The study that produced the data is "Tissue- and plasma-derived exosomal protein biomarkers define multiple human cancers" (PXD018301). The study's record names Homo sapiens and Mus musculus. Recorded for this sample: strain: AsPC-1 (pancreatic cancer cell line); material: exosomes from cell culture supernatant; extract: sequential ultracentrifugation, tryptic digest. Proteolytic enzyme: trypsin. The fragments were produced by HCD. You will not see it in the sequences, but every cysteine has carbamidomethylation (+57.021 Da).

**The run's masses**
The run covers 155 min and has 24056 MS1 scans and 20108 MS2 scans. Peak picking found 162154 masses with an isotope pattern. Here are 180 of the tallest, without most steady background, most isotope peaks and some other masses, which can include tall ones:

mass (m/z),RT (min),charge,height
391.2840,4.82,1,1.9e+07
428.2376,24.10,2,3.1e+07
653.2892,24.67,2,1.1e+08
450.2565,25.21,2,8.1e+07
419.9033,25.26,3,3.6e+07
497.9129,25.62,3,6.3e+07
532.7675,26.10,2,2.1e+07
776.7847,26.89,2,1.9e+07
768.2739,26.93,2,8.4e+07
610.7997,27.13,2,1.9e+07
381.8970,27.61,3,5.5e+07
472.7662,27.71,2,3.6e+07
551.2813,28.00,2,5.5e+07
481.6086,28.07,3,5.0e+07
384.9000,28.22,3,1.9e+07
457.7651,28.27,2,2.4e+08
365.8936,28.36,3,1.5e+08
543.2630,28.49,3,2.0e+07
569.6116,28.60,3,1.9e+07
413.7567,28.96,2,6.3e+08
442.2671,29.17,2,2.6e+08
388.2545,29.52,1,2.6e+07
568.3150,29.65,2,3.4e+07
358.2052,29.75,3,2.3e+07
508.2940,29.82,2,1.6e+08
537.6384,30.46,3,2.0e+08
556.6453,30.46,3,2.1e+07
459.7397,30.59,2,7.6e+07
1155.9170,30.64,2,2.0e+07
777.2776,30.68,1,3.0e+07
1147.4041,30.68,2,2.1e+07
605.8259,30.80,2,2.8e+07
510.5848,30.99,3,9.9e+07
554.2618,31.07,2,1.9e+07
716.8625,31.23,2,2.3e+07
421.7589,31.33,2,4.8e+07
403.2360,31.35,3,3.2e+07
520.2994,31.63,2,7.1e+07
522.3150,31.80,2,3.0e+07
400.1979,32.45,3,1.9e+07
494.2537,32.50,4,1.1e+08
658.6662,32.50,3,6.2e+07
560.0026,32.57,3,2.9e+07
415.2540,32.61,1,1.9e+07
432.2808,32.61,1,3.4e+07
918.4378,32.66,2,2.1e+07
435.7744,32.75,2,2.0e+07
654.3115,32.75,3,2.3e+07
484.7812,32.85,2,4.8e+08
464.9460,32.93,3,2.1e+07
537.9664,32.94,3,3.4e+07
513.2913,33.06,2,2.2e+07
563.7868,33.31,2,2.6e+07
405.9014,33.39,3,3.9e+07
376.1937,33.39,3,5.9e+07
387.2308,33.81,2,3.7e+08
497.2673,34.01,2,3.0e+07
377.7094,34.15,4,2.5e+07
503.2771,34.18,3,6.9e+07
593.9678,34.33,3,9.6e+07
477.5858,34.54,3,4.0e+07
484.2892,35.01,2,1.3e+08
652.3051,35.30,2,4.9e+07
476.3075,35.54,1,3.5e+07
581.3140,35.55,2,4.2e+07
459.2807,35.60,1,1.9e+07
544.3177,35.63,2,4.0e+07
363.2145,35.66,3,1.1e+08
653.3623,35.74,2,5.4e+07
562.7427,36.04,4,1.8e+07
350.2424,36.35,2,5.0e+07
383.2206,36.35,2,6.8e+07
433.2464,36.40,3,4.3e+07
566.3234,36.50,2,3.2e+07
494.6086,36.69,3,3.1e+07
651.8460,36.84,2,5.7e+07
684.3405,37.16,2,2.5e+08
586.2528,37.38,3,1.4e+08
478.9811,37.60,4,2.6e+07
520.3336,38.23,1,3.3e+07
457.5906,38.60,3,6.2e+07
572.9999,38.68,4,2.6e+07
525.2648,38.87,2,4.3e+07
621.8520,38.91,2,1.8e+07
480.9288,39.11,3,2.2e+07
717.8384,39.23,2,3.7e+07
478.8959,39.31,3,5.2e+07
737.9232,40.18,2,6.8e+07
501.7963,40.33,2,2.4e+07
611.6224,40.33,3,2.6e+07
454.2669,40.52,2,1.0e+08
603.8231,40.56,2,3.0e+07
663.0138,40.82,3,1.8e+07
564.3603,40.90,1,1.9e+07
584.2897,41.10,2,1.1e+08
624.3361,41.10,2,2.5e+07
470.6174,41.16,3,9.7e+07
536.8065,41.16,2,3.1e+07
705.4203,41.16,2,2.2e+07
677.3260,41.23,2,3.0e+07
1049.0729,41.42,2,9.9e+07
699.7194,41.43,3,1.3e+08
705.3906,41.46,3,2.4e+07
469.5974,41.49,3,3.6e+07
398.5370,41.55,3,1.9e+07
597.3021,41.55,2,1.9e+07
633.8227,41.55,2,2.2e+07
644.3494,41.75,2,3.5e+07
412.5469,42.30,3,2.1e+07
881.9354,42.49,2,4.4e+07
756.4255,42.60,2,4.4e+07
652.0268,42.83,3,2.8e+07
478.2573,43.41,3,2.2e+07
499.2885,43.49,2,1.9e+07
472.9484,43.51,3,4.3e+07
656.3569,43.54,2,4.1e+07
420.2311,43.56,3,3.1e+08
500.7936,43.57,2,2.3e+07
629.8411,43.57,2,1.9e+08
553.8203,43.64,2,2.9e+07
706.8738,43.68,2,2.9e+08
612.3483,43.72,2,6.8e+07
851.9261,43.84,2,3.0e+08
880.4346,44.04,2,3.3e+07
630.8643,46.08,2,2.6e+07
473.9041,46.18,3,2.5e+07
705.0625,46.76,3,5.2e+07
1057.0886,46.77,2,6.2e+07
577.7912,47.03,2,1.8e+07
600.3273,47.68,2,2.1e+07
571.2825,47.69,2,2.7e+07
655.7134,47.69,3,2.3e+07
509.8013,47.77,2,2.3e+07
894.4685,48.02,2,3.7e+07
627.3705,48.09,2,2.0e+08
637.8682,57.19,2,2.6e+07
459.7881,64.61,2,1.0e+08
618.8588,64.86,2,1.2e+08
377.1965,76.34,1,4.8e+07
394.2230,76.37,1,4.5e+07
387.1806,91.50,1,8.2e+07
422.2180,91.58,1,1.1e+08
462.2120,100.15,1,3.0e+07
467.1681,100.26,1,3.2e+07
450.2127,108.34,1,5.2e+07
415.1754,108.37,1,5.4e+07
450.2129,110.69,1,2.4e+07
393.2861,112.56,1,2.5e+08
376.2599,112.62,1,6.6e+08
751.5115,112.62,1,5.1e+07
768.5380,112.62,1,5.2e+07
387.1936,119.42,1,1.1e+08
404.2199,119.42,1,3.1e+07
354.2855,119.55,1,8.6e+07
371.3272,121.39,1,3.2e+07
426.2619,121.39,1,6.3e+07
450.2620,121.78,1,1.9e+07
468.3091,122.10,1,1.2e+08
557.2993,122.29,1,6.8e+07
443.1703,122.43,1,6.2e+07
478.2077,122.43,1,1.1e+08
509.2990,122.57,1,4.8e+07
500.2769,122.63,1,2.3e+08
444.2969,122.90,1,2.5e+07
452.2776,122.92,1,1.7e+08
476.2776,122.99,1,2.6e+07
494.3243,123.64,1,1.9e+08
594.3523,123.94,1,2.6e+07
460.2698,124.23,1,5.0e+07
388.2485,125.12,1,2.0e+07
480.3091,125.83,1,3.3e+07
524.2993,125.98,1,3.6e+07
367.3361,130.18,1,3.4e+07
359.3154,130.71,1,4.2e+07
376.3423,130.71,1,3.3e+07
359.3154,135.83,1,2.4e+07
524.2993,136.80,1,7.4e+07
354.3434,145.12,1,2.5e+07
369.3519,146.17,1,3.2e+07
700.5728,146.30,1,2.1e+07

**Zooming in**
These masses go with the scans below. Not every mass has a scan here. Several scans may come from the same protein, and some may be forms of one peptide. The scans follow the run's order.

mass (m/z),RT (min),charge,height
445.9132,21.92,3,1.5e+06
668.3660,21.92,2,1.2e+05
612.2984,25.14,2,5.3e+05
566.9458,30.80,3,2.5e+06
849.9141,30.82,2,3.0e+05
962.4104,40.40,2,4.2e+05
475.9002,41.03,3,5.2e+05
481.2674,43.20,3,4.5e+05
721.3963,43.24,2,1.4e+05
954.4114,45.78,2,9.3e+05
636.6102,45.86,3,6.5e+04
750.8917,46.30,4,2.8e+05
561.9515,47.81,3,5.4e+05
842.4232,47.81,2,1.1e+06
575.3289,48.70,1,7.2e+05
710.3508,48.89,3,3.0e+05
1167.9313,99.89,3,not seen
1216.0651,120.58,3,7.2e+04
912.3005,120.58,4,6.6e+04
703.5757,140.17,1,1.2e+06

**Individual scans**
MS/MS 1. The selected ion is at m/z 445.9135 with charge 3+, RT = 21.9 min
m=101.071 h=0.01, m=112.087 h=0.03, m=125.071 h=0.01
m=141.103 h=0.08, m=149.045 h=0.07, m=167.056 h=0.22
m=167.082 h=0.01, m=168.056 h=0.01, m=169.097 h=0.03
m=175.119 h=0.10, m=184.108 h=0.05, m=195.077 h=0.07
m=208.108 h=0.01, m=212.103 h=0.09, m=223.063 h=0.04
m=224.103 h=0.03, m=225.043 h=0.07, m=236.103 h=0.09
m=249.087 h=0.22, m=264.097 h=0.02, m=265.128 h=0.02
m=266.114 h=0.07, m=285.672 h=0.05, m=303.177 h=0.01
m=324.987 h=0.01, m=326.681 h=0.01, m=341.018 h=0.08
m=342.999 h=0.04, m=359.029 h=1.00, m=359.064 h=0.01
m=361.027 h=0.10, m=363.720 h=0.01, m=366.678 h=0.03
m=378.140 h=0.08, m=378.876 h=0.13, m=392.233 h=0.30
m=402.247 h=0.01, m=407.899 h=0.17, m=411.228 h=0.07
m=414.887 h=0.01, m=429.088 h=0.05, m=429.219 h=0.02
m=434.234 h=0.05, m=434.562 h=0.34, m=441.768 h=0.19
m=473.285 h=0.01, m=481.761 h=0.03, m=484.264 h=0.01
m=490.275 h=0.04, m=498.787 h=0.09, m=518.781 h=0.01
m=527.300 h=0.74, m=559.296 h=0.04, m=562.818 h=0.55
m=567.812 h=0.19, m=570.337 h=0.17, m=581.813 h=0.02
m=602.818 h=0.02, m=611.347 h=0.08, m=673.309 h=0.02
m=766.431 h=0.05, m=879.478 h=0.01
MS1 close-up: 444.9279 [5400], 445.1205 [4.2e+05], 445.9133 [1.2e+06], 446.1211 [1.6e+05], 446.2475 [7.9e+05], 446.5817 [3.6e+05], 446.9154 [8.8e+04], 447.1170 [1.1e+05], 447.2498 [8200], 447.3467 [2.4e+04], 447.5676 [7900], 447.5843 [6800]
Suggested sequence: NPAGNVGRPAVQR (0.99)
From: 5,6-dihydroxyindole-2-carboxylic acid oxidase (Tyrp1, P07147, Mus musculus)
Labelled peaks:
y_10++: 527.300
y_11++: 562.818
y_7++: 392.233
y_8++: 441.768
y_12+++: 407.899
y_5: 570.337
y_1: 175.119
b_2: 212.103
y_9++: 498.787
y_12++: 611.347
int PA-CO: 141.103
b_2-NH3: 195.077
b_3-NH3: 266.114
y_5++: 285.672
y_7-NH3: 766.431
a_2: 184.108
y_9-NH3++: 490.275
int PA: 169.097
imm. R-NH3: 112.087
b_3-H2O: 265.128
y_2: 303.177
y_4: 473.285
y_6++: 363.720
y_3: 402.247
imm. Q: 101.071

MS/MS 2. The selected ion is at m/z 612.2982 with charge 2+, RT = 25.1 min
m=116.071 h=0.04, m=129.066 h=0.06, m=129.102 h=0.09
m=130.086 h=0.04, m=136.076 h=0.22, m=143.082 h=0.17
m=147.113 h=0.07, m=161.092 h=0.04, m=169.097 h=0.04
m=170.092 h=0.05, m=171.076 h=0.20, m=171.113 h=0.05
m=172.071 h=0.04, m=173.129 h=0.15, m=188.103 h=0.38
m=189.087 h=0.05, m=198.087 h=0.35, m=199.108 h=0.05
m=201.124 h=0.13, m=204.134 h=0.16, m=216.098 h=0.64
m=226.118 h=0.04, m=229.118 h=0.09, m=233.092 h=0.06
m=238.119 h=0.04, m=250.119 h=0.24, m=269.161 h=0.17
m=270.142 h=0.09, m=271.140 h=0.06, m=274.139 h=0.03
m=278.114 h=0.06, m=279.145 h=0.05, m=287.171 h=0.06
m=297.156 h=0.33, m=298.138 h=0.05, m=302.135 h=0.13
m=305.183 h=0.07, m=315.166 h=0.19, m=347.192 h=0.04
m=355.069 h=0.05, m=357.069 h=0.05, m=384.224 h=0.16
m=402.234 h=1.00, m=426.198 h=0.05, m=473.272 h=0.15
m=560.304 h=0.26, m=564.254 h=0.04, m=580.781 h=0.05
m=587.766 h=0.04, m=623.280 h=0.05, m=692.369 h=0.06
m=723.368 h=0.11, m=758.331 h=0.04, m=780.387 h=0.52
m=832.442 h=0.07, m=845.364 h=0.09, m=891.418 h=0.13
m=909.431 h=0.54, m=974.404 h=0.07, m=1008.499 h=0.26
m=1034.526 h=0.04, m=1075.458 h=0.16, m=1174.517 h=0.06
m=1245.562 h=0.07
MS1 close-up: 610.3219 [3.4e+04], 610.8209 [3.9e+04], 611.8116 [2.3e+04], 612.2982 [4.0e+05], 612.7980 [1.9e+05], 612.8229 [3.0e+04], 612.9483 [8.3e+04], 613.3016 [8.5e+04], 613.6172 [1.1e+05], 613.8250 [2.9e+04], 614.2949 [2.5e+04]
Suggested sequence: NTVEGYSAPTGK (0.99)
From: 5,6-dihydroxyindole-2-carboxylic acid oxidase (Tyrp1, P07147, Mus musculus)
Labelled peaks:
y_4: 402.234
b_2: 216.098
y_9: 909.431
y_8: 780.387
a_2: 188.103
b_2-H2O: 198.087
b_3-H2O: 297.156
y_6: 560.304
y_10: 1008.499
imm. Y: 136.076
b_3: 315.166
y_4-H2O: 384.224
y_2: 204.134
y_5: 473.272
int TV-CO: 173.129
int TV: 201.124
y_9-H2O: 891.418
y_7: 723.368
int APT: 270.142
int VE: 229.118
y_1-H2O: 129.102
y_1: 147.113
y_3: 305.183
a_3: 287.171
b_3-NH3: 298.138
int PT: 199.108
int PT-CO: 171.113
b_4-H2O: 426.198
y_1-NH3: 130.086
int AP: 169.097

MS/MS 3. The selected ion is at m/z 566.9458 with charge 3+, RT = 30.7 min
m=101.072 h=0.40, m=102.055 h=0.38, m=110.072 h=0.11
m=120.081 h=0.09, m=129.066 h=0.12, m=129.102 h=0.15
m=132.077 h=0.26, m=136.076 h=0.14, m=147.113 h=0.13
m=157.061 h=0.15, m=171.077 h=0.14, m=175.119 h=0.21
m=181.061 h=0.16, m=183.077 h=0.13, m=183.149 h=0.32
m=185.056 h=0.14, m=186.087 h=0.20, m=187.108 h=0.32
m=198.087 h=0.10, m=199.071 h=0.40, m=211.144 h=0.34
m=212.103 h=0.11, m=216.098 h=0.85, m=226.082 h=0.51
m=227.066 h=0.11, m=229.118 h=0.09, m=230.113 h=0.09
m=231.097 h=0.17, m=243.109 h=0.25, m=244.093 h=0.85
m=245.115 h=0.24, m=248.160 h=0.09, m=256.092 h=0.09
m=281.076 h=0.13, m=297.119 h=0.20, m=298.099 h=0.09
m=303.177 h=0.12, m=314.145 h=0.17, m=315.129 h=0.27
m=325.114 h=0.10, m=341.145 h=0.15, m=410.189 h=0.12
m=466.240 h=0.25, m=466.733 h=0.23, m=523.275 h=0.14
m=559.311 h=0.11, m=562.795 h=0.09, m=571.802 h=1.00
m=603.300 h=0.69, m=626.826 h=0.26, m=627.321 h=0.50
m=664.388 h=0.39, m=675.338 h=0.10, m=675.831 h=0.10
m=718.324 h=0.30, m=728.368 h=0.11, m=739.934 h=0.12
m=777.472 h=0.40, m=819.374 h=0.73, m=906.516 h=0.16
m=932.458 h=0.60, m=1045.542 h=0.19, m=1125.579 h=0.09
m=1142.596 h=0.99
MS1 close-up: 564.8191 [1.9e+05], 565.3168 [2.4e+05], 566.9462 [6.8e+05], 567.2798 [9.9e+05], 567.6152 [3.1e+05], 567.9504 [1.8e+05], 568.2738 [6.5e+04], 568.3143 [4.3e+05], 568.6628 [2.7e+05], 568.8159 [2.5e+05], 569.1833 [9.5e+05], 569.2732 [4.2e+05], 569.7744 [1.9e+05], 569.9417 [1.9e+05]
Suggested sequence: NEANQPLLTDHYQR (0.99)
From: 5,6-dihydroxyindole-2-carboxylic acid oxidase (Tyrp1, P07147, Mus musculus)
Labelled peaks:
y_9++: 571.802
y_9: 1142.596
a_2: 216.098
b_2: 244.093
y_6: 819.374
y_4: 603.300
y_7: 932.458
b_2-H2O: 226.082
y_10-NH3++: 627.321
imm. Q: 101.072
imm. E: 102.055
int PL: 211.144
int PL-CO: 183.149
y_5: 718.324
b_3: 315.129
y_10-H2O++: 626.826
int NQ: 243.109
y_3: 466.240
y_7++: 466.733
y_1: 175.119
b_3-H2O: 297.119
int AN: 186.087
y_8: 1045.542
int ANQ: 314.145
y_8++: 523.275
imm. Y: 136.076
y_2: 303.177
y_6++: 410.189
y_12++: 728.368
imm. H: 110.072
b_2-NH3: 227.066
y_9-H2O++: 562.795

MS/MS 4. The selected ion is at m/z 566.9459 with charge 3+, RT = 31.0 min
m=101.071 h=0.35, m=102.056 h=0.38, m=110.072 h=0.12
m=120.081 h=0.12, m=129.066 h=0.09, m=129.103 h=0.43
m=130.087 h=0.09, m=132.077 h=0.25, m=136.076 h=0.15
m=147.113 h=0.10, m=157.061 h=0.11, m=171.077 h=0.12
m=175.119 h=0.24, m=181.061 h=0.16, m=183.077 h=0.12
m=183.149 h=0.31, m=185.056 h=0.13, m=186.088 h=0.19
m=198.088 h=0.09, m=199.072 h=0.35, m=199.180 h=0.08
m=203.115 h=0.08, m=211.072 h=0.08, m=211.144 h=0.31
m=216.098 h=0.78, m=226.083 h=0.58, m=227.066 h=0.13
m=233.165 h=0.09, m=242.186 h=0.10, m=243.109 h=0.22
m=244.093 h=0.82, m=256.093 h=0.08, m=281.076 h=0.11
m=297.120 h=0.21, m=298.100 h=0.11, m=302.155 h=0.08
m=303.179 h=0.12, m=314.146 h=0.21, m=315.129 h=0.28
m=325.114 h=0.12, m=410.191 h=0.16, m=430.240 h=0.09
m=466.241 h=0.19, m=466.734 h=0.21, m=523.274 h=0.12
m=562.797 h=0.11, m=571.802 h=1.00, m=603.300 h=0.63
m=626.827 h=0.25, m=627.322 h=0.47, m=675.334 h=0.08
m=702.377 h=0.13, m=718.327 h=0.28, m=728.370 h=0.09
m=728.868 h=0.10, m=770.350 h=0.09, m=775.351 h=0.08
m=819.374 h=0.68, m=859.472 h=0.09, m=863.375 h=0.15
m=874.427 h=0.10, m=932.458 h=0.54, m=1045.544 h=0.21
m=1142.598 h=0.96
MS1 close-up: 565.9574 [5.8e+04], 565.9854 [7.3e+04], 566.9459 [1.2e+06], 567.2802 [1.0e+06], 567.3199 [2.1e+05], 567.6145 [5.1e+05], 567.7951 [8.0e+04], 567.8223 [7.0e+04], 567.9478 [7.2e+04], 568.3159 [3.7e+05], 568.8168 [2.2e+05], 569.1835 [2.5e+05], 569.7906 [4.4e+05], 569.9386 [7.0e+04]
The same precursor as scan 3 and at about the same time. Shared peaks include that scan's y_6++, y_7, y_7++, y_8, y_8++, y_9, y_9++ and y_12++.
Suggested sequence: NEANQPLLTDHYQR (0.99)
From: 5,6-dihydroxyindole-2-carboxylic acid oxidase (Tyrp1, P07147, Mus musculus)
Labelled peaks:
y_9++: 571.802
y_9: 1142.598
b_2: 244.093
a_2: 216.098
y_6: 819.374
y_4: 603.300
b_2-H2O: 226.083
y_7: 932.458
y_10-NH3++: 627.322
imm. E: 102.056
imm. Q: 101.071
int PL-CO: 183.149
int PL: 211.144
y_5: 718.327
b_3: 315.129
y_10-H2O++: 626.827
y_1: 175.119
int NQ: 243.109
y_8: 1045.544
int ANQ: 314.146
b_3-H2O: 297.120
y_7++: 466.734
int AN: 186.088
y_3: 466.241
y_6++: 410.191
imm. Y: 136.076
b_2-NH3: 227.066
imm. H: 110.072
y_2: 303.179
y_8++: 523.274
b_3-NH3: 298.100
y_9-H2O++: 562.797
y_12++ isotope: 728.868
y_12++: 728.370
y_4++: 302.155

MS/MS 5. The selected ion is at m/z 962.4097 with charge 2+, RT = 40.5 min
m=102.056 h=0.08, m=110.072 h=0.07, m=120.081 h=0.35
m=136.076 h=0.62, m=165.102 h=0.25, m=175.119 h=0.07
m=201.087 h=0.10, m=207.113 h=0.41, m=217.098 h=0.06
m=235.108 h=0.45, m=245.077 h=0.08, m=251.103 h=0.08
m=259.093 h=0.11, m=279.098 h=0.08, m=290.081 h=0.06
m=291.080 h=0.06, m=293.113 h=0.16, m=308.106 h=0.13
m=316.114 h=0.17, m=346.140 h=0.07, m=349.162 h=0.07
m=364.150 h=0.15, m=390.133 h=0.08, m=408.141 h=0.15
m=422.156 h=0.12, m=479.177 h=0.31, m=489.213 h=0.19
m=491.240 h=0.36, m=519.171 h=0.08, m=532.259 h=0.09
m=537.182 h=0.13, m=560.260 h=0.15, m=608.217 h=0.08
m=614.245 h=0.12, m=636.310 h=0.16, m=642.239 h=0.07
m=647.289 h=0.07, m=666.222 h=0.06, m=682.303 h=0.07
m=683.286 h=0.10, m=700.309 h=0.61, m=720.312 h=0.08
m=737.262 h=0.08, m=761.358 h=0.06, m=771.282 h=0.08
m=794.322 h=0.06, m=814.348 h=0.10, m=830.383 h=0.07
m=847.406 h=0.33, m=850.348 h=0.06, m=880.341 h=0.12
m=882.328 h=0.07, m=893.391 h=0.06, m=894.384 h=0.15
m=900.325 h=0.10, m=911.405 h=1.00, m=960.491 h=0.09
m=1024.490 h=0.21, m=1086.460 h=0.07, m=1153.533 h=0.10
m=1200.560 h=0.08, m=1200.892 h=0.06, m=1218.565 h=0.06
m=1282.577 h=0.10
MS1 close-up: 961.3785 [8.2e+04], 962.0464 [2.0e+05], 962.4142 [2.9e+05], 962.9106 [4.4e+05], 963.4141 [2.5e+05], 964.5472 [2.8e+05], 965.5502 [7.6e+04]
Suggested sequence: YAEDYEELPNPNHSM(+15.99)V (0.98)
From: 5,6-dihydroxyindole-2-carboxylic acid oxidase (Tyrp1, P07147, Mus musculus)
Labelled peaks:
y_8: 911.405
imm. Y: 136.076
y_6: 700.309
b_2: 235.108
a_2: 207.113
y_8-CH4SO: 847.406
b_4: 479.177
y_9: 1024.490
y_4: 489.213
int AED: 316.114
y_6-CH4SO: 636.310
int YE: 293.113
int EDY: 408.141
y_8-NH3: 894.384
b_3: 364.150
int PNPNH: 560.260
int EDYE: 537.182
int YEE: 422.156
a_5: 614.245
int EE: 259.093
int AE: 201.087
b_7: 900.325
y_6-NH3: 683.286
y_11: 1282.577
y_10: 1153.533
y_7: 814.348
y_9-CH4SO: 960.491
int DY-CO: 251.103
int EDY-H2O: 390.133
int ED: 245.077
imm. E: 102.056
b_6: 771.282
int DY: 279.098
y_6-H2O: 682.303
int PNH: 349.162
int PNPNHS: 647.289
b_3-H2O: 346.140
b_5: 642.239
imm. H: 110.072
b_2-H2O: 217.098
y_8-H2O: 893.391

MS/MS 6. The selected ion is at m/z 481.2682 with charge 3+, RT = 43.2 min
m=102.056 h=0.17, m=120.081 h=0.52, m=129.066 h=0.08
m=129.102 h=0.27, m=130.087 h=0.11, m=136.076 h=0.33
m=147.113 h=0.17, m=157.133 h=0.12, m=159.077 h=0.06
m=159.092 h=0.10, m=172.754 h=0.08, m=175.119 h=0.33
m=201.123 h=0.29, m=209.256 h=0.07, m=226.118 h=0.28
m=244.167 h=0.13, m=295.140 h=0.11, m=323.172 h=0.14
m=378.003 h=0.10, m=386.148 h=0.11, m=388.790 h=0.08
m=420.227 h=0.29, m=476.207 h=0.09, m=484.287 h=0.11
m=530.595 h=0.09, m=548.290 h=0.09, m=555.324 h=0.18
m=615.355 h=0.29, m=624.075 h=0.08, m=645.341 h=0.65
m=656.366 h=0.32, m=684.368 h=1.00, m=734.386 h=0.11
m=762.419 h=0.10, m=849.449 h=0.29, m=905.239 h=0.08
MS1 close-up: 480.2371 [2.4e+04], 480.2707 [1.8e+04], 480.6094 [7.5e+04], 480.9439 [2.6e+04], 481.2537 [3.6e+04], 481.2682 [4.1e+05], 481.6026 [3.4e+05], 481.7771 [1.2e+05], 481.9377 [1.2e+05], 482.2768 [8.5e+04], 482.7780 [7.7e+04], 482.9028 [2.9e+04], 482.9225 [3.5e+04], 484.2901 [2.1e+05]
Suggested sequence: DRVLAELPQCLK (0.99)
From: Ras-related protein Rab-34 (Rab34, Q64008, Mus musculus)
Labelled peaks:
b_6: 684.368
y_5: 645.341
y_3: 420.227
y_1-H2O: 129.102
b_5: 555.324
imm. E: 102.056
y_1: 147.113
y_5++: 323.172
y_1-NH3: 130.087
int PQC: 386.148
b_4: 484.287
y_4: 548.290

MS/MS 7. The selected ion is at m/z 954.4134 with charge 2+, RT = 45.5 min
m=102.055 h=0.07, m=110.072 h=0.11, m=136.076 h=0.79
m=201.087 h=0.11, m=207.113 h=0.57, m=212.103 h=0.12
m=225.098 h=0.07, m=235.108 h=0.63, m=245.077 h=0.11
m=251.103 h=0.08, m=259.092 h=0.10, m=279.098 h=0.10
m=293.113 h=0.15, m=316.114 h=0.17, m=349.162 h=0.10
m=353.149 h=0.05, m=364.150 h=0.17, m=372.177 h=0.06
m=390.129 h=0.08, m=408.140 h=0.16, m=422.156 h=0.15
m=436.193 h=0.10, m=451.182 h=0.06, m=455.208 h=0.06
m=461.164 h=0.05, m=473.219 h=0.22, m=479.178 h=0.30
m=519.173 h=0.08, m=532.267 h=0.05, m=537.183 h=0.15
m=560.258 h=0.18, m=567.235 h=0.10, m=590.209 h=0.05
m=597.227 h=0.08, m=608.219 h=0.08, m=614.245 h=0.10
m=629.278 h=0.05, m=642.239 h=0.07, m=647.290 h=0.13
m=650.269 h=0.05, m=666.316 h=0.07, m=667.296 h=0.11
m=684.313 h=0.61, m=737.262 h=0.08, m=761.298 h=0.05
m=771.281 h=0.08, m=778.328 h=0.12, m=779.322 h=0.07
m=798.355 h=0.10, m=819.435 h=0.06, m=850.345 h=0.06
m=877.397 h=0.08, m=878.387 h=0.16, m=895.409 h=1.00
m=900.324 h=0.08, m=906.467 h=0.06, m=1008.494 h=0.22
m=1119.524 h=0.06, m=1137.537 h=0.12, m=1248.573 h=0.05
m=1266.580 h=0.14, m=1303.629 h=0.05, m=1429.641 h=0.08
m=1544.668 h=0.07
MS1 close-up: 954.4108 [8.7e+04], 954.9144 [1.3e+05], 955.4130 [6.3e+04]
Compared with scan 5, this peptide measures about 15.99 Da lighter. The peaks in common include that scan's b_2, b_3, b_4, b_5, b_6 and b_7. Shifted by that mass: that scan's y_4 to 473.219, y_6 to 684.313, y_7 to 798.355, y_8 to 895.409, y_9 to 1008.494.
Suggested sequence: YAEDYEELPNPNHSMV (0.99)
From: 5,6-dihydroxyindole-2-carboxylic acid oxidase (Tyrp1, P07147, Mus musculus)
Labelled peaks:
y_8: 895.409
imm. Y: 136.076
b_2: 235.108
y_6: 684.313
a_2: 207.113
b_4: 479.178
y_9: 1008.494
y_4: 473.219
int PNPNH: 560.258
b_3: 364.150
int AED: 316.114
y_8-NH3: 878.387
int EDY: 408.140
int YE: 293.113
int YEE: 422.156
int EDYE: 537.183
y_11: 1266.580
int PNPNHS: 647.290
int PN: 212.103
y_10: 1137.537
imm. H: 110.072
int AE: 201.087
int ED: 245.077
a_5: 614.245
int EE: 259.092
int DY: 279.098
y_7: 798.355
int PNHSM: 567.235
int PNH: 349.162
int PNHS: 436.193
int DY-CO: 251.103
y_8-H2O: 877.397
int EDY-H2O: 390.129
b_7: 900.324
y_12: 1429.641
b_6: 771.281
b_5: 642.239
imm. E: 102.055
y_13: 1544.668
int HS: 225.098
int EEL: 372.177
y_4-H2O: 455.208
a_4: 451.182
y_10-H2O: 1119.524
y_11-H2O: 1248.573
b_4-H2O: 461.164

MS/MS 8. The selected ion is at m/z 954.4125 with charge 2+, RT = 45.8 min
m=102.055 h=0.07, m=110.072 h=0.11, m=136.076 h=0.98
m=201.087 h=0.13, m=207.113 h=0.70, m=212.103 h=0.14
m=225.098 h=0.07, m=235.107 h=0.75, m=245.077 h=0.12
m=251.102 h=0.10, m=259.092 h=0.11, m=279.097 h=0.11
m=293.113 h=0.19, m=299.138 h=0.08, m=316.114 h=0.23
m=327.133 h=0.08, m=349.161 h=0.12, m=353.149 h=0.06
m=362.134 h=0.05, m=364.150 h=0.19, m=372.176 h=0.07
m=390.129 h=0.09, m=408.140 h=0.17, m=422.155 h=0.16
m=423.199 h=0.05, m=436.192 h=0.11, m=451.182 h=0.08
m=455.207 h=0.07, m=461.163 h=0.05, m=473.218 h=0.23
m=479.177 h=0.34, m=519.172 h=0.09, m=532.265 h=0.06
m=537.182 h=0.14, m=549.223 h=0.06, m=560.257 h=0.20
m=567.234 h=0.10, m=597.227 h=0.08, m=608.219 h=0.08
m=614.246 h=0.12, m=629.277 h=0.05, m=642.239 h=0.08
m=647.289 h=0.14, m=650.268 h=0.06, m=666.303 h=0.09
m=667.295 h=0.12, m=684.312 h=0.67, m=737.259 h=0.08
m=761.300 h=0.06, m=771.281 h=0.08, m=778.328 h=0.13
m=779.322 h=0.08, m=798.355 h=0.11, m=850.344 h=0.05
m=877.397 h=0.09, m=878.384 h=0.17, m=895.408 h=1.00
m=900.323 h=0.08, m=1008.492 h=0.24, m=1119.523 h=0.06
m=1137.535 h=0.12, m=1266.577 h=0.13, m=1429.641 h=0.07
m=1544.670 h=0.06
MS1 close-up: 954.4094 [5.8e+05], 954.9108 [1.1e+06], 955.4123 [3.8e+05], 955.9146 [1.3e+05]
Same precursor as scan 7 and at about the same time. Shared peaks include scan 7's y_6, y_7, y_8, y_9, y_10, y_11, y_12 and y_13.
Suggested sequence: YAEDYEELPNPNHSMV (0.99)
From: 5,6-dihydroxyindole-2-carboxylic acid oxidase (Tyrp1, P07147, Mus musculus)
Labelled peaks:
y_8: 895.408
imm. Y: 136.076
b_2: 235.107
a_2: 207.113
y_6: 684.312
b_4: 479.177
y_9: 1008.492
y_4: 473.218
int AED: 316.114
int PNPNH: 560.257
int YE: 293.113
b_3: 364.150
int EDY: 408.140
y_8-NH3: 878.384
int YEE: 422.155
int EDYE: 537.182
int PN: 212.103
int PNPNHS: 647.289
int AE: 201.087
y_11: 1266.577
int ED: 245.077
int PNH: 349.161
a_5: 614.246
y_10: 1137.535
int EE: 259.092
imm. H: 110.072
int PNHS: 436.192
y_7: 798.355
int DY: 279.097
int PNHSM: 567.234
int DY-CO: 251.102
y_6-H2O: 666.303
y_8-H2O: 877.397
int EDY-H2O: 390.129
b_7: 900.323
a_4: 451.182
b_5: 642.239
b_6: 771.281
int EEL: 372.176
y_4-H2O: 455.207
y_12: 1429.641
int HS: 225.098
imm. E: 102.055
y_13: 1544.670
y_10-H2O: 1119.523
int PNPN: 423.199
b_4-H2O: 461.163

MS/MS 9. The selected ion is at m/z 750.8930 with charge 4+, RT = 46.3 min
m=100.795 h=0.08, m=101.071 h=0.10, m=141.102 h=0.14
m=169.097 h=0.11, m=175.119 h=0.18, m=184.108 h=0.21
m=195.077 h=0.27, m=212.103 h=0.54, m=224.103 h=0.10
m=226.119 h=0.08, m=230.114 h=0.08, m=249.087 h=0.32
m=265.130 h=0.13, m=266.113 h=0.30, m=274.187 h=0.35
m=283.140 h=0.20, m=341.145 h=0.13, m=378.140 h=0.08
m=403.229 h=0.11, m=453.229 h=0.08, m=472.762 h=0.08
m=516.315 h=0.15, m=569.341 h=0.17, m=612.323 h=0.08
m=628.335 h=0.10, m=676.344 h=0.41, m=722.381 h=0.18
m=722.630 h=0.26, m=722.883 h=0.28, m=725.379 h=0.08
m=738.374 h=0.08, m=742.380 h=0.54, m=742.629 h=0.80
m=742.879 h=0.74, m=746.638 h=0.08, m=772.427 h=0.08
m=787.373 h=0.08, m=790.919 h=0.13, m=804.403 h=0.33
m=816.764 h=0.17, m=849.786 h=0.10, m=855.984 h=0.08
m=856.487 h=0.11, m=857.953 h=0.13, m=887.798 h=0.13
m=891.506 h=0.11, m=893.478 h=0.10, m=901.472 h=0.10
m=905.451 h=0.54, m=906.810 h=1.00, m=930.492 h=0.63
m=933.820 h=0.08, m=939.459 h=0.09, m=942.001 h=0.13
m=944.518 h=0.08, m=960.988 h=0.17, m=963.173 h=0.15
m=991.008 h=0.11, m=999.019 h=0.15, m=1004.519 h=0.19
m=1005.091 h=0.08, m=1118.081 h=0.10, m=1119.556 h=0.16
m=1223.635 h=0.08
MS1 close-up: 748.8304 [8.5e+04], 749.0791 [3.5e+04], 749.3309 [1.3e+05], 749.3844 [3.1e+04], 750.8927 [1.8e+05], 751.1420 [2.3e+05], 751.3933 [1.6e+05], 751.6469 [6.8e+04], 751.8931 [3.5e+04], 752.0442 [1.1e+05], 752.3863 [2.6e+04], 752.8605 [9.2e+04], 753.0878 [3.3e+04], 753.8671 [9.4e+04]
Against scan 1, the neutral mass is about 1664.82 Da heavier. The peaks in common include scan 1's b_2 and y_1. Shifted by that mass, divided by the ion's charge: that scan's y_5++ to 1118.081 (y_19++ here).
Suggested sequence: NPAGNVGRPAVQRLPEPQDVTQCLEVR (0.99)
From: 5,6-dihydroxyindole-2-carboxylic acid oxidase (Tyrp1, P07147, Mus musculus)
Labelled peaks:
y_24+++: 906.810
y_25+++: 930.492
b_2: 212.103
y_7: 905.451
y_5: 676.344
y_2: 274.187
y_6: 804.403
b_3-NH3: 266.113
y_26++++ 2nd isotope: 722.883
b_2-NH3: 195.077
y_26++++ isotope: 722.630
a_2: 184.108
b_3: 283.140
y_8: 1004.519
y_1: 175.119
y_26++++: 722.381
y_21+++: 816.764
y_9: 1119.556
b_19++: 999.019
y_4: 516.315
int PA-CO: 141.102
int PQD: 341.145
y_23+++: 887.798
b_3-H2O: 265.130
int PA: 169.097
y_3: 403.229
imm. Q: 101.071
y_19++: 1118.081
y_22+++: 849.786
precursor-NH3++++: 746.638
int TQ: 230.114
y_6-NH3: 787.373
y_7++: 453.229
int PQ: 226.119

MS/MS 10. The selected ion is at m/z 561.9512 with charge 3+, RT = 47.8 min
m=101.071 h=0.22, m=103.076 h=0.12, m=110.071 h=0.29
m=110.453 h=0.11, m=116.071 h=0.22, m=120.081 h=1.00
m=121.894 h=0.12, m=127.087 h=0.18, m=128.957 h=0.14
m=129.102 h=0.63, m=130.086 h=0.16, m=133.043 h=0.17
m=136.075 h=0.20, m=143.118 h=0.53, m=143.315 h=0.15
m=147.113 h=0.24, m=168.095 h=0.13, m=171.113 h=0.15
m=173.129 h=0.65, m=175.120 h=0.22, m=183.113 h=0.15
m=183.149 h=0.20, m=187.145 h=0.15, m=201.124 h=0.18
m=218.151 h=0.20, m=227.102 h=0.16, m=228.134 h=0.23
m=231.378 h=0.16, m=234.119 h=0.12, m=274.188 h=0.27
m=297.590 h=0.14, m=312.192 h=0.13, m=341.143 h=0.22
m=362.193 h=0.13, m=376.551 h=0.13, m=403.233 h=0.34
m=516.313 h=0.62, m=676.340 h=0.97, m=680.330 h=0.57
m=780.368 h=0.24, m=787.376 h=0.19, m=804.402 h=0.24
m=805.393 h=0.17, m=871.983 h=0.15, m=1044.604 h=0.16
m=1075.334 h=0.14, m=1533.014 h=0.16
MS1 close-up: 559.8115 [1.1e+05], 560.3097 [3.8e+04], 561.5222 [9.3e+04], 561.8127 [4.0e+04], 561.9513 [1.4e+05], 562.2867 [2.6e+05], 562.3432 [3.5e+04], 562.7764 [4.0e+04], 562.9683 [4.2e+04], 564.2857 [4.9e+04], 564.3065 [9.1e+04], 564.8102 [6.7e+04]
Relative to scan 9, the neutral mass is about 1316.71 Da lighter. Recurring here: scan 9's y_1, y_2, y_3, y_4, y_5 and y_6.
Suggested sequence: LPEPQDVTQCLEVR (0.99)
From: 5,6-dihydroxyindole-2-carboxylic acid oxidase (Tyrp1, P07147, Mus musculus)
Labelled peaks:
y_5: 676.340
y_4: 516.313
b_6: 680.330
y_3: 403.233
y_2: 274.188
y_6: 804.402
y_1: 175.120
imm. Q: 101.071
a_2: 183.149
y_6-NH3: 787.376
imm. C(cam): 133.043
a_3: 312.192

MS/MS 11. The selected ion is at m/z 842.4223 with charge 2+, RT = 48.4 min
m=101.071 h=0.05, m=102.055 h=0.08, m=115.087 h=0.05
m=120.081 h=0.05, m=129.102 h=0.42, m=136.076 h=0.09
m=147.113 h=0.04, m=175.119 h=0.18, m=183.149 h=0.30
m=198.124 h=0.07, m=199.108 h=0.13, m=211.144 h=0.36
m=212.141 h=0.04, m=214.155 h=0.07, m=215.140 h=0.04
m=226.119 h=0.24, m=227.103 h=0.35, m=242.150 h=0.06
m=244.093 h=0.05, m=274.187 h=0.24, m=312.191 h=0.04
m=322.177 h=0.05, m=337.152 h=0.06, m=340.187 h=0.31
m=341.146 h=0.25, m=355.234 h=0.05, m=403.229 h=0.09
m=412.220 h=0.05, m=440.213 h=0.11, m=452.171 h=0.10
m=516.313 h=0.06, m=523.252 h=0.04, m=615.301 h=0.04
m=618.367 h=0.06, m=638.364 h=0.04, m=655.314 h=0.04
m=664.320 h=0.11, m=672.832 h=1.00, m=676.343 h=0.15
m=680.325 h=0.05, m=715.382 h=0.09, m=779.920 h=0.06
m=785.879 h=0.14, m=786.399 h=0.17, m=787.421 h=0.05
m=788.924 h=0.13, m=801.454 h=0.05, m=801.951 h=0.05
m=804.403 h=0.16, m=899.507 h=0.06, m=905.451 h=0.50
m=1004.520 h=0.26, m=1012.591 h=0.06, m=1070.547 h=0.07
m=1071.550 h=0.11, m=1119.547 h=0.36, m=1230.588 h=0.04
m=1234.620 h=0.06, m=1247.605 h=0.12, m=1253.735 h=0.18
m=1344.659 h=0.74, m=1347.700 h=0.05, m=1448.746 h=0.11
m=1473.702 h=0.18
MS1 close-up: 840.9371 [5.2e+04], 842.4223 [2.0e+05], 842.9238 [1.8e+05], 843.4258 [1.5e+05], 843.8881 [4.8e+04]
The same neutral mass as scan 10, in a different charge state. The peaks in common include scan 10's b_6, y_1, y_2, y_3, y_4, y_5 and y_6.
Suggested sequence: LPEPQDVTQCLEVR (0.99)
From: 5,6-dihydroxyindole-2-carboxylic acid oxidase (Tyrp1, P07147, Mus musculus)
Labelled peaks:
y_11++: 672.832
y_11: 1344.659
y_7: 905.451
b_2: 211.144
y_9: 1119.547
int PE: 227.103
b_3: 340.187
a_2: 183.149
y_8: 1004.520
int PQD: 341.146
int PQ: 226.119
y_2: 274.187
y_1: 175.119
y_12: 1473.702
y_6-H2O: 786.399
y_6: 804.403
y_5: 676.343
y_13++: 785.879
int PE-CO: 199.108
y_10: 1247.605
int PQDV: 440.213
y_11-NH3++: 664.320
y_3: 403.229
imm. E: 102.055
int PQ-CO: 198.124
y_4: 516.313
b_6: 680.325
b_3-H2O: 322.177
imm. Q: 101.071
int QD: 244.093
y_10-NH3: 1230.588
y_10-H2O++: 615.301
a_3: 312.191

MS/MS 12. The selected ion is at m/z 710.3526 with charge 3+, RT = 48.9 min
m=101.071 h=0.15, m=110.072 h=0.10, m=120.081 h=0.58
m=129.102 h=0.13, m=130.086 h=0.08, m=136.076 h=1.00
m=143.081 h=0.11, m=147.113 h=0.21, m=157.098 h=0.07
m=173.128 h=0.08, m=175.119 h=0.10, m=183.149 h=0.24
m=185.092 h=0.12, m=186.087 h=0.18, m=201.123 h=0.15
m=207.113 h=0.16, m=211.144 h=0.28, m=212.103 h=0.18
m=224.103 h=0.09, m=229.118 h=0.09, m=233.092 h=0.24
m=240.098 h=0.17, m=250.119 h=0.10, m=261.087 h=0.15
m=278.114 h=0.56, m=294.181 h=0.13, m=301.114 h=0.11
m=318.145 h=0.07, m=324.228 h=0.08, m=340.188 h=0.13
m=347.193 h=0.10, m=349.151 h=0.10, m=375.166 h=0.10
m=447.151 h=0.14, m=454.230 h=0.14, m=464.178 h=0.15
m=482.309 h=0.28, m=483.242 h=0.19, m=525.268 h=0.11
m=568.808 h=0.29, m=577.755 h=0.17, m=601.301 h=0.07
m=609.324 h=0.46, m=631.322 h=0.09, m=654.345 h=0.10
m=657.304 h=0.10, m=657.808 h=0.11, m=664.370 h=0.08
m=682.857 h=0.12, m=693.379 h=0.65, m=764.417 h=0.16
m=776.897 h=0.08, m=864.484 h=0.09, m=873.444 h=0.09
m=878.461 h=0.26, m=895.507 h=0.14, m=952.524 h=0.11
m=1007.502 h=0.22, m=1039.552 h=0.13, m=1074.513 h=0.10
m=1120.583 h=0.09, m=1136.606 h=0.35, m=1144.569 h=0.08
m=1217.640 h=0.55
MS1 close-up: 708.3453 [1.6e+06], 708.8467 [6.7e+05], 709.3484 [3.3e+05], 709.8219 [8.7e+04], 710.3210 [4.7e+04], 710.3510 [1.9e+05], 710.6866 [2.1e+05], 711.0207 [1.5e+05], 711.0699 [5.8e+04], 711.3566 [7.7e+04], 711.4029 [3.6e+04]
Suggested sequence: YNADISTFPLENAPIGHNR (0.99)
From: 5,6-dihydroxyindole-2-carboxylic acid oxidase (Tyrp1, P07147, Mus musculus)
Labelled peaks:
imm. Y: 136.076
y_6: 693.379
imm. F: 120.081
b_2: 278.114
y_11: 1217.640
y_11++: 609.324
int PL: 211.144
y_8: 878.461
int PL-CO: 183.149
y_9: 1007.502
y_4: 483.242
int NA: 186.087
y_7: 764.417
int IS: 201.123
b_4: 464.178
b_2-NH3: 261.087
int PLEN: 454.230
b_4-NH3: 447.151
int PLE: 340.188
y_12++: 682.857
int PLENA: 525.268
int NAD: 301.114
y_1: 175.119
b_3: 349.151
a_2: 250.119
imm. H: 110.072
y_6++: 347.193
y_10: 1120.583
int DI: 229.118
int IS-CO: 173.128
y_14++: 776.897

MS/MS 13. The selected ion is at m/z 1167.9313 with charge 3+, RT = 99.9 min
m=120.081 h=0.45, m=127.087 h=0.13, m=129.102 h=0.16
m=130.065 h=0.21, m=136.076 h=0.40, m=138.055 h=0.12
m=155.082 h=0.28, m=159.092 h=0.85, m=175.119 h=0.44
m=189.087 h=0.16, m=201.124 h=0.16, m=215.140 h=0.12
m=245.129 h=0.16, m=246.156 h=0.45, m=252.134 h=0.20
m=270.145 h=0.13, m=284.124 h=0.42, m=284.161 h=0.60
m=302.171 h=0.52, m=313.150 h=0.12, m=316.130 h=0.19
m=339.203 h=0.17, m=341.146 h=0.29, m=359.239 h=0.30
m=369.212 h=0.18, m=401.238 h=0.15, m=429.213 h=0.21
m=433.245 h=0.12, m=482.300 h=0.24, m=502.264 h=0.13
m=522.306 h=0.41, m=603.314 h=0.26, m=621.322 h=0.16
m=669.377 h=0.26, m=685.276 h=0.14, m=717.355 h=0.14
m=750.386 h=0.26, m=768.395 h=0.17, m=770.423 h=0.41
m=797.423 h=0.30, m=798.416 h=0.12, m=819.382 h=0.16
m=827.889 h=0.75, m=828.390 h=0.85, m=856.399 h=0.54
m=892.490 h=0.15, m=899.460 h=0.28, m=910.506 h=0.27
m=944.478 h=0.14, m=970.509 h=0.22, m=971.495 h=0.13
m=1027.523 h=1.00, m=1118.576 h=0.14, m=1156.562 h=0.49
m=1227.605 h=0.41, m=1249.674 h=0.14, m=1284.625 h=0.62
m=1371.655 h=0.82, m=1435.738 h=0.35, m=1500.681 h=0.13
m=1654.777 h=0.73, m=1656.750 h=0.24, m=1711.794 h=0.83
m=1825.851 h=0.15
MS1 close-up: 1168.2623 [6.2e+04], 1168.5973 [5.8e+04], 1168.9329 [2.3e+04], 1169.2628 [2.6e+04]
Suggested sequence: TSIVGYFPATVLWELLGPGESGAEGAETFYIAR (0.99)
From: Putative helicase MOV-10 (Mov10, P23249, Mus musculus)
Labelled peaks:
y_9: 1027.523
y_16++ isotope: 828.390
imm. W: 159.092
y_17: 1711.794
y_13: 1371.655
y_16++: 827.889
y_16: 1654.777
y_12: 1284.625
b_3-H2O: 284.161
y_17++: 856.399
b_3: 302.171
y_10: 1156.562
y_2: 246.156
imm. F: 120.081
y_1: 175.119
int PGE: 284.124
y_4: 522.306
y_6: 770.423
y_11: 1227.605
imm. Y: 136.076
y_3: 359.239
int GPGE: 341.146
y_7: 899.460
int GP: 155.082
b_7-H2O: 750.386
y_5: 669.377
b_6-H2O: 603.314
int PATVL: 482.300
y_8: 970.509
int LWE: 429.213
int PAT-H2O: 252.134
int WE: 316.130
int PATV: 369.212
b_7: 768.395
b_2: 189.087
y_16-NH3++: 819.382
b_6: 621.322
int SI: 201.124
int FP: 245.129
b_4: 401.238
b_12: 1249.674
b_11-H2O: 1118.576
int GP-CO: 127.087
y_14: 1500.681
int PAT: 270.145
int IVGY: 433.245

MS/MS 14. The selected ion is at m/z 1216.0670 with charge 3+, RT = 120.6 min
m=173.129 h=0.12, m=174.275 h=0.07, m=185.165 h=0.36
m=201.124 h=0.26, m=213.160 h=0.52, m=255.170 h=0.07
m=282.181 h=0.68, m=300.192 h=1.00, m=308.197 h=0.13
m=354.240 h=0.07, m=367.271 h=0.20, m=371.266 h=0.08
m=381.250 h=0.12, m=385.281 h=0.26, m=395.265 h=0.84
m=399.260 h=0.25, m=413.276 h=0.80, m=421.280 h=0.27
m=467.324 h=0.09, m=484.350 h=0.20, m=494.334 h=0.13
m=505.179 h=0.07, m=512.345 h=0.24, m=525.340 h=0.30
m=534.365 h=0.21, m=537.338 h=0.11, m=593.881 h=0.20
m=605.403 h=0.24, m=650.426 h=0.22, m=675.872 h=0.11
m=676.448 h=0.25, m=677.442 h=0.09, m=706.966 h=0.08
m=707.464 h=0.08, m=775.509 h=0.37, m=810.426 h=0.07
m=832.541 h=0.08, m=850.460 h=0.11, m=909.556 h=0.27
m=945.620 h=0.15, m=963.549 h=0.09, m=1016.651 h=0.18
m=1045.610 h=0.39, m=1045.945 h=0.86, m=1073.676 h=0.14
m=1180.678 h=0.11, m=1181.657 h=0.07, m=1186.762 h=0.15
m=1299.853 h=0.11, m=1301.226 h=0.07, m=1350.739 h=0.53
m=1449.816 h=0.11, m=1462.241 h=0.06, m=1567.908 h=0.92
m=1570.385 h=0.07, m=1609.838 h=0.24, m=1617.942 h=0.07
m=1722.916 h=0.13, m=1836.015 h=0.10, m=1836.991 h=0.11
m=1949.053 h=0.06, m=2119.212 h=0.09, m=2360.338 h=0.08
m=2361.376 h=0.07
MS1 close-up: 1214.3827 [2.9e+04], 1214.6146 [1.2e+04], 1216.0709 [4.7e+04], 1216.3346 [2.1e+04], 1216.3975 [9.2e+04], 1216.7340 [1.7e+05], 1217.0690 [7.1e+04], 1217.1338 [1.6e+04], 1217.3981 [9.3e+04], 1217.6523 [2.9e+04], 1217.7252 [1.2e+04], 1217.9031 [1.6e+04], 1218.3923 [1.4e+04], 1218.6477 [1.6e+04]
Suggested sequence: LVSLVPPLLLAAVGLAGLLLLCVPTQDVREPPALK (0.90)
From: Ectonucleoside triphosphate diphosphohydrolase 2 (Entpd2, O55026, Mus musculus)
Labelled peaks:
b_3: 300.192
y_30++: 1567.908
b_4-H2O: 395.265
b_4: 413.276
b_3-H2O: 282.181
y_12: 1350.739
b_2: 213.160
a_2: 185.165
y_5: 525.340
y_8: 909.556
int PPLL: 421.280
int SL: 201.124
a_4: 385.281
int VSLV: 399.260
b_5: 512.345
int PPLLLA: 605.403
y_14: 1609.838
int PPLLL: 534.365
a_5: 484.350
int PPL: 308.197
b_5-H2O: 494.334
y_15: 1722.916
int SL-CO: 173.129
y_22++: 1180.678
y_13: 1449.816
y_12++: 675.872
y_16: 1836.015
y_19: 2119.212
y_22: 2360.338
y_25++: 1301.226

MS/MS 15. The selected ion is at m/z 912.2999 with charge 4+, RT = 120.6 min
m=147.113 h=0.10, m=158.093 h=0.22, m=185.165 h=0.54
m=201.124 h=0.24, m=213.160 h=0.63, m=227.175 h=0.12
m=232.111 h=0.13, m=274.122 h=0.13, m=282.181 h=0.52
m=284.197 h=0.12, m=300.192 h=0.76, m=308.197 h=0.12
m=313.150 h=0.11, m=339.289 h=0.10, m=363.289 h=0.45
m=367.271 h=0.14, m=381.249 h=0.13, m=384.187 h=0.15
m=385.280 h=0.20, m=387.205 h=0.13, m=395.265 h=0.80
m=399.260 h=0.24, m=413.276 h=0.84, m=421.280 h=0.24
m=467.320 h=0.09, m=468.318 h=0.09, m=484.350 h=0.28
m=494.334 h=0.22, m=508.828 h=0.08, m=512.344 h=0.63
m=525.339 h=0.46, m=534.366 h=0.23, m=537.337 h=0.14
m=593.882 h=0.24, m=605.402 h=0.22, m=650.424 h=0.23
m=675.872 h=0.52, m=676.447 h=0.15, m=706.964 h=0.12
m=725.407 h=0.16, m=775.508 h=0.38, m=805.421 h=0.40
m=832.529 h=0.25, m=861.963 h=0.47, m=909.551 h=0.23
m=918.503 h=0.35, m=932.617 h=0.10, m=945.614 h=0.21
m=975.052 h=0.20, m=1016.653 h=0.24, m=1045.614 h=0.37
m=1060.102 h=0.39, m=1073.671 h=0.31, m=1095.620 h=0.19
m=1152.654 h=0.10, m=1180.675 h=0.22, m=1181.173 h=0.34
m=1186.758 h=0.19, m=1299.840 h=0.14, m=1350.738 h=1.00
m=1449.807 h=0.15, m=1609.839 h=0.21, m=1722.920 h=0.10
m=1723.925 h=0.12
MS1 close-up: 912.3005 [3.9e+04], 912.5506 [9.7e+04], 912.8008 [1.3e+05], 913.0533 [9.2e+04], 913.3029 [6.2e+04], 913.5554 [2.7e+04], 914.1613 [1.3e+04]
The same neutral mass as scan 14, in a different charge state and at about the same time. Recurring here: that scan's y_5, y_8, y_12, y_12++, y_13, y_14, y_15 and y_22++.
Suggested sequence: LVSLVPPLLLAAVGLAGLLLLCVPTQDVREPPALK (0.99)
From: Ectonucleoside triphosphate diphosphohydrolase 2 (Entpd2, O55026, Mus musculus)
Labelled peaks:
y_12: 1350.738
b_4: 413.276
b_4-H2O: 395.265
b_3: 300.192
b_2: 213.160
b_5: 512.344
a_2: 185.165
b_3-H2O: 282.181
y_12++: 675.872
y_15++: 861.963
y_5: 525.339
y_14++: 805.421
y_19++: 1060.102
y_30+++: 1045.614
y_16++: 918.503
y_22++ isotope: 1181.173
a_5: 484.350
int PPLL: 421.280
int VSLV: 399.260
int SL: 201.124
y_8: 909.551
int PPLLL: 534.366
int PPLLLA: 605.402
b_5-H2O: 494.334
y_22++: 1180.675
y_14: 1609.839
y_17++: 975.052
a_4: 385.280
y_20++: 1095.620
y_13++: 725.407
y_13: 1449.807
int LC: 274.122
int LLC: 387.205
y_15 isotope: 1723.925
int LL: 227.175
int PPL: 308.197
int GLL: 284.197
y_15: 1722.920
b_9: 932.617
y_1: 147.113

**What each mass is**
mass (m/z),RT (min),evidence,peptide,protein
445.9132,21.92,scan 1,NPAGNVGRPAVQR,Tyrp1
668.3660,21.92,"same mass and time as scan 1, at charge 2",NPAGNVGRPAVQR,Tyrp1
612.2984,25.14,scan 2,NTVEGYSAPTGK,Tyrp1
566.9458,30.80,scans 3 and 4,NEANQPLLTDHYQR,Tyrp1
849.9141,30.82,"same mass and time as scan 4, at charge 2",NEANQPLLTDHYQR,Tyrp1
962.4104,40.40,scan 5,YAEDYEELPNPNHSM(+15.99)V,Tyrp1
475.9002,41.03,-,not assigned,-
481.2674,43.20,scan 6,DRVLAELPQCLK,Rab34
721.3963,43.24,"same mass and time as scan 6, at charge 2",DRVLAELPQCLK,Rab34
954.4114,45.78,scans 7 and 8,YAEDYEELPNPNHSMV,Tyrp1
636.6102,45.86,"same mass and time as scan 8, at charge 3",YAEDYEELPNPNHSMV,Tyrp1
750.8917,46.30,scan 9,NPAGNVGRPAVQRLPEPQDVTQCLEVR,Tyrp1
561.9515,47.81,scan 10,LPEPQDVTQCLEVR,Tyrp1
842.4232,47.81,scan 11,LPEPQDVTQCLEVR,Tyrp1
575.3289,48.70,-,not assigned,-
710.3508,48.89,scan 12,YNADISTFPLENAPIGHNR,Tyrp1
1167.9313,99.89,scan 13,TSIVGYFPATVLWELLGPGESGAEGAETFYIAR,Mov10
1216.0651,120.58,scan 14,LVSLVPPLLLAAVGLAGLLLLCVPTQDVREPPALK,Entpd2
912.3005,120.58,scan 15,LVSLVPPLLLAAVGLAGLLLLCVPTQDVREPPALK,Entpd2
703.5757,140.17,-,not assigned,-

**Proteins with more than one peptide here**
- Scans 1, 2, 3, 4, 5, 7, 8, 9, 10, 11 and 12: 7 peptides of 5,6-dihydroxyindole-2-carboxylic acid oxidase (Tyrp1, P07147, Mus musculus). These scans cover residues 314-340, 357-368, 418-436 and 508-537 of its 537 residues.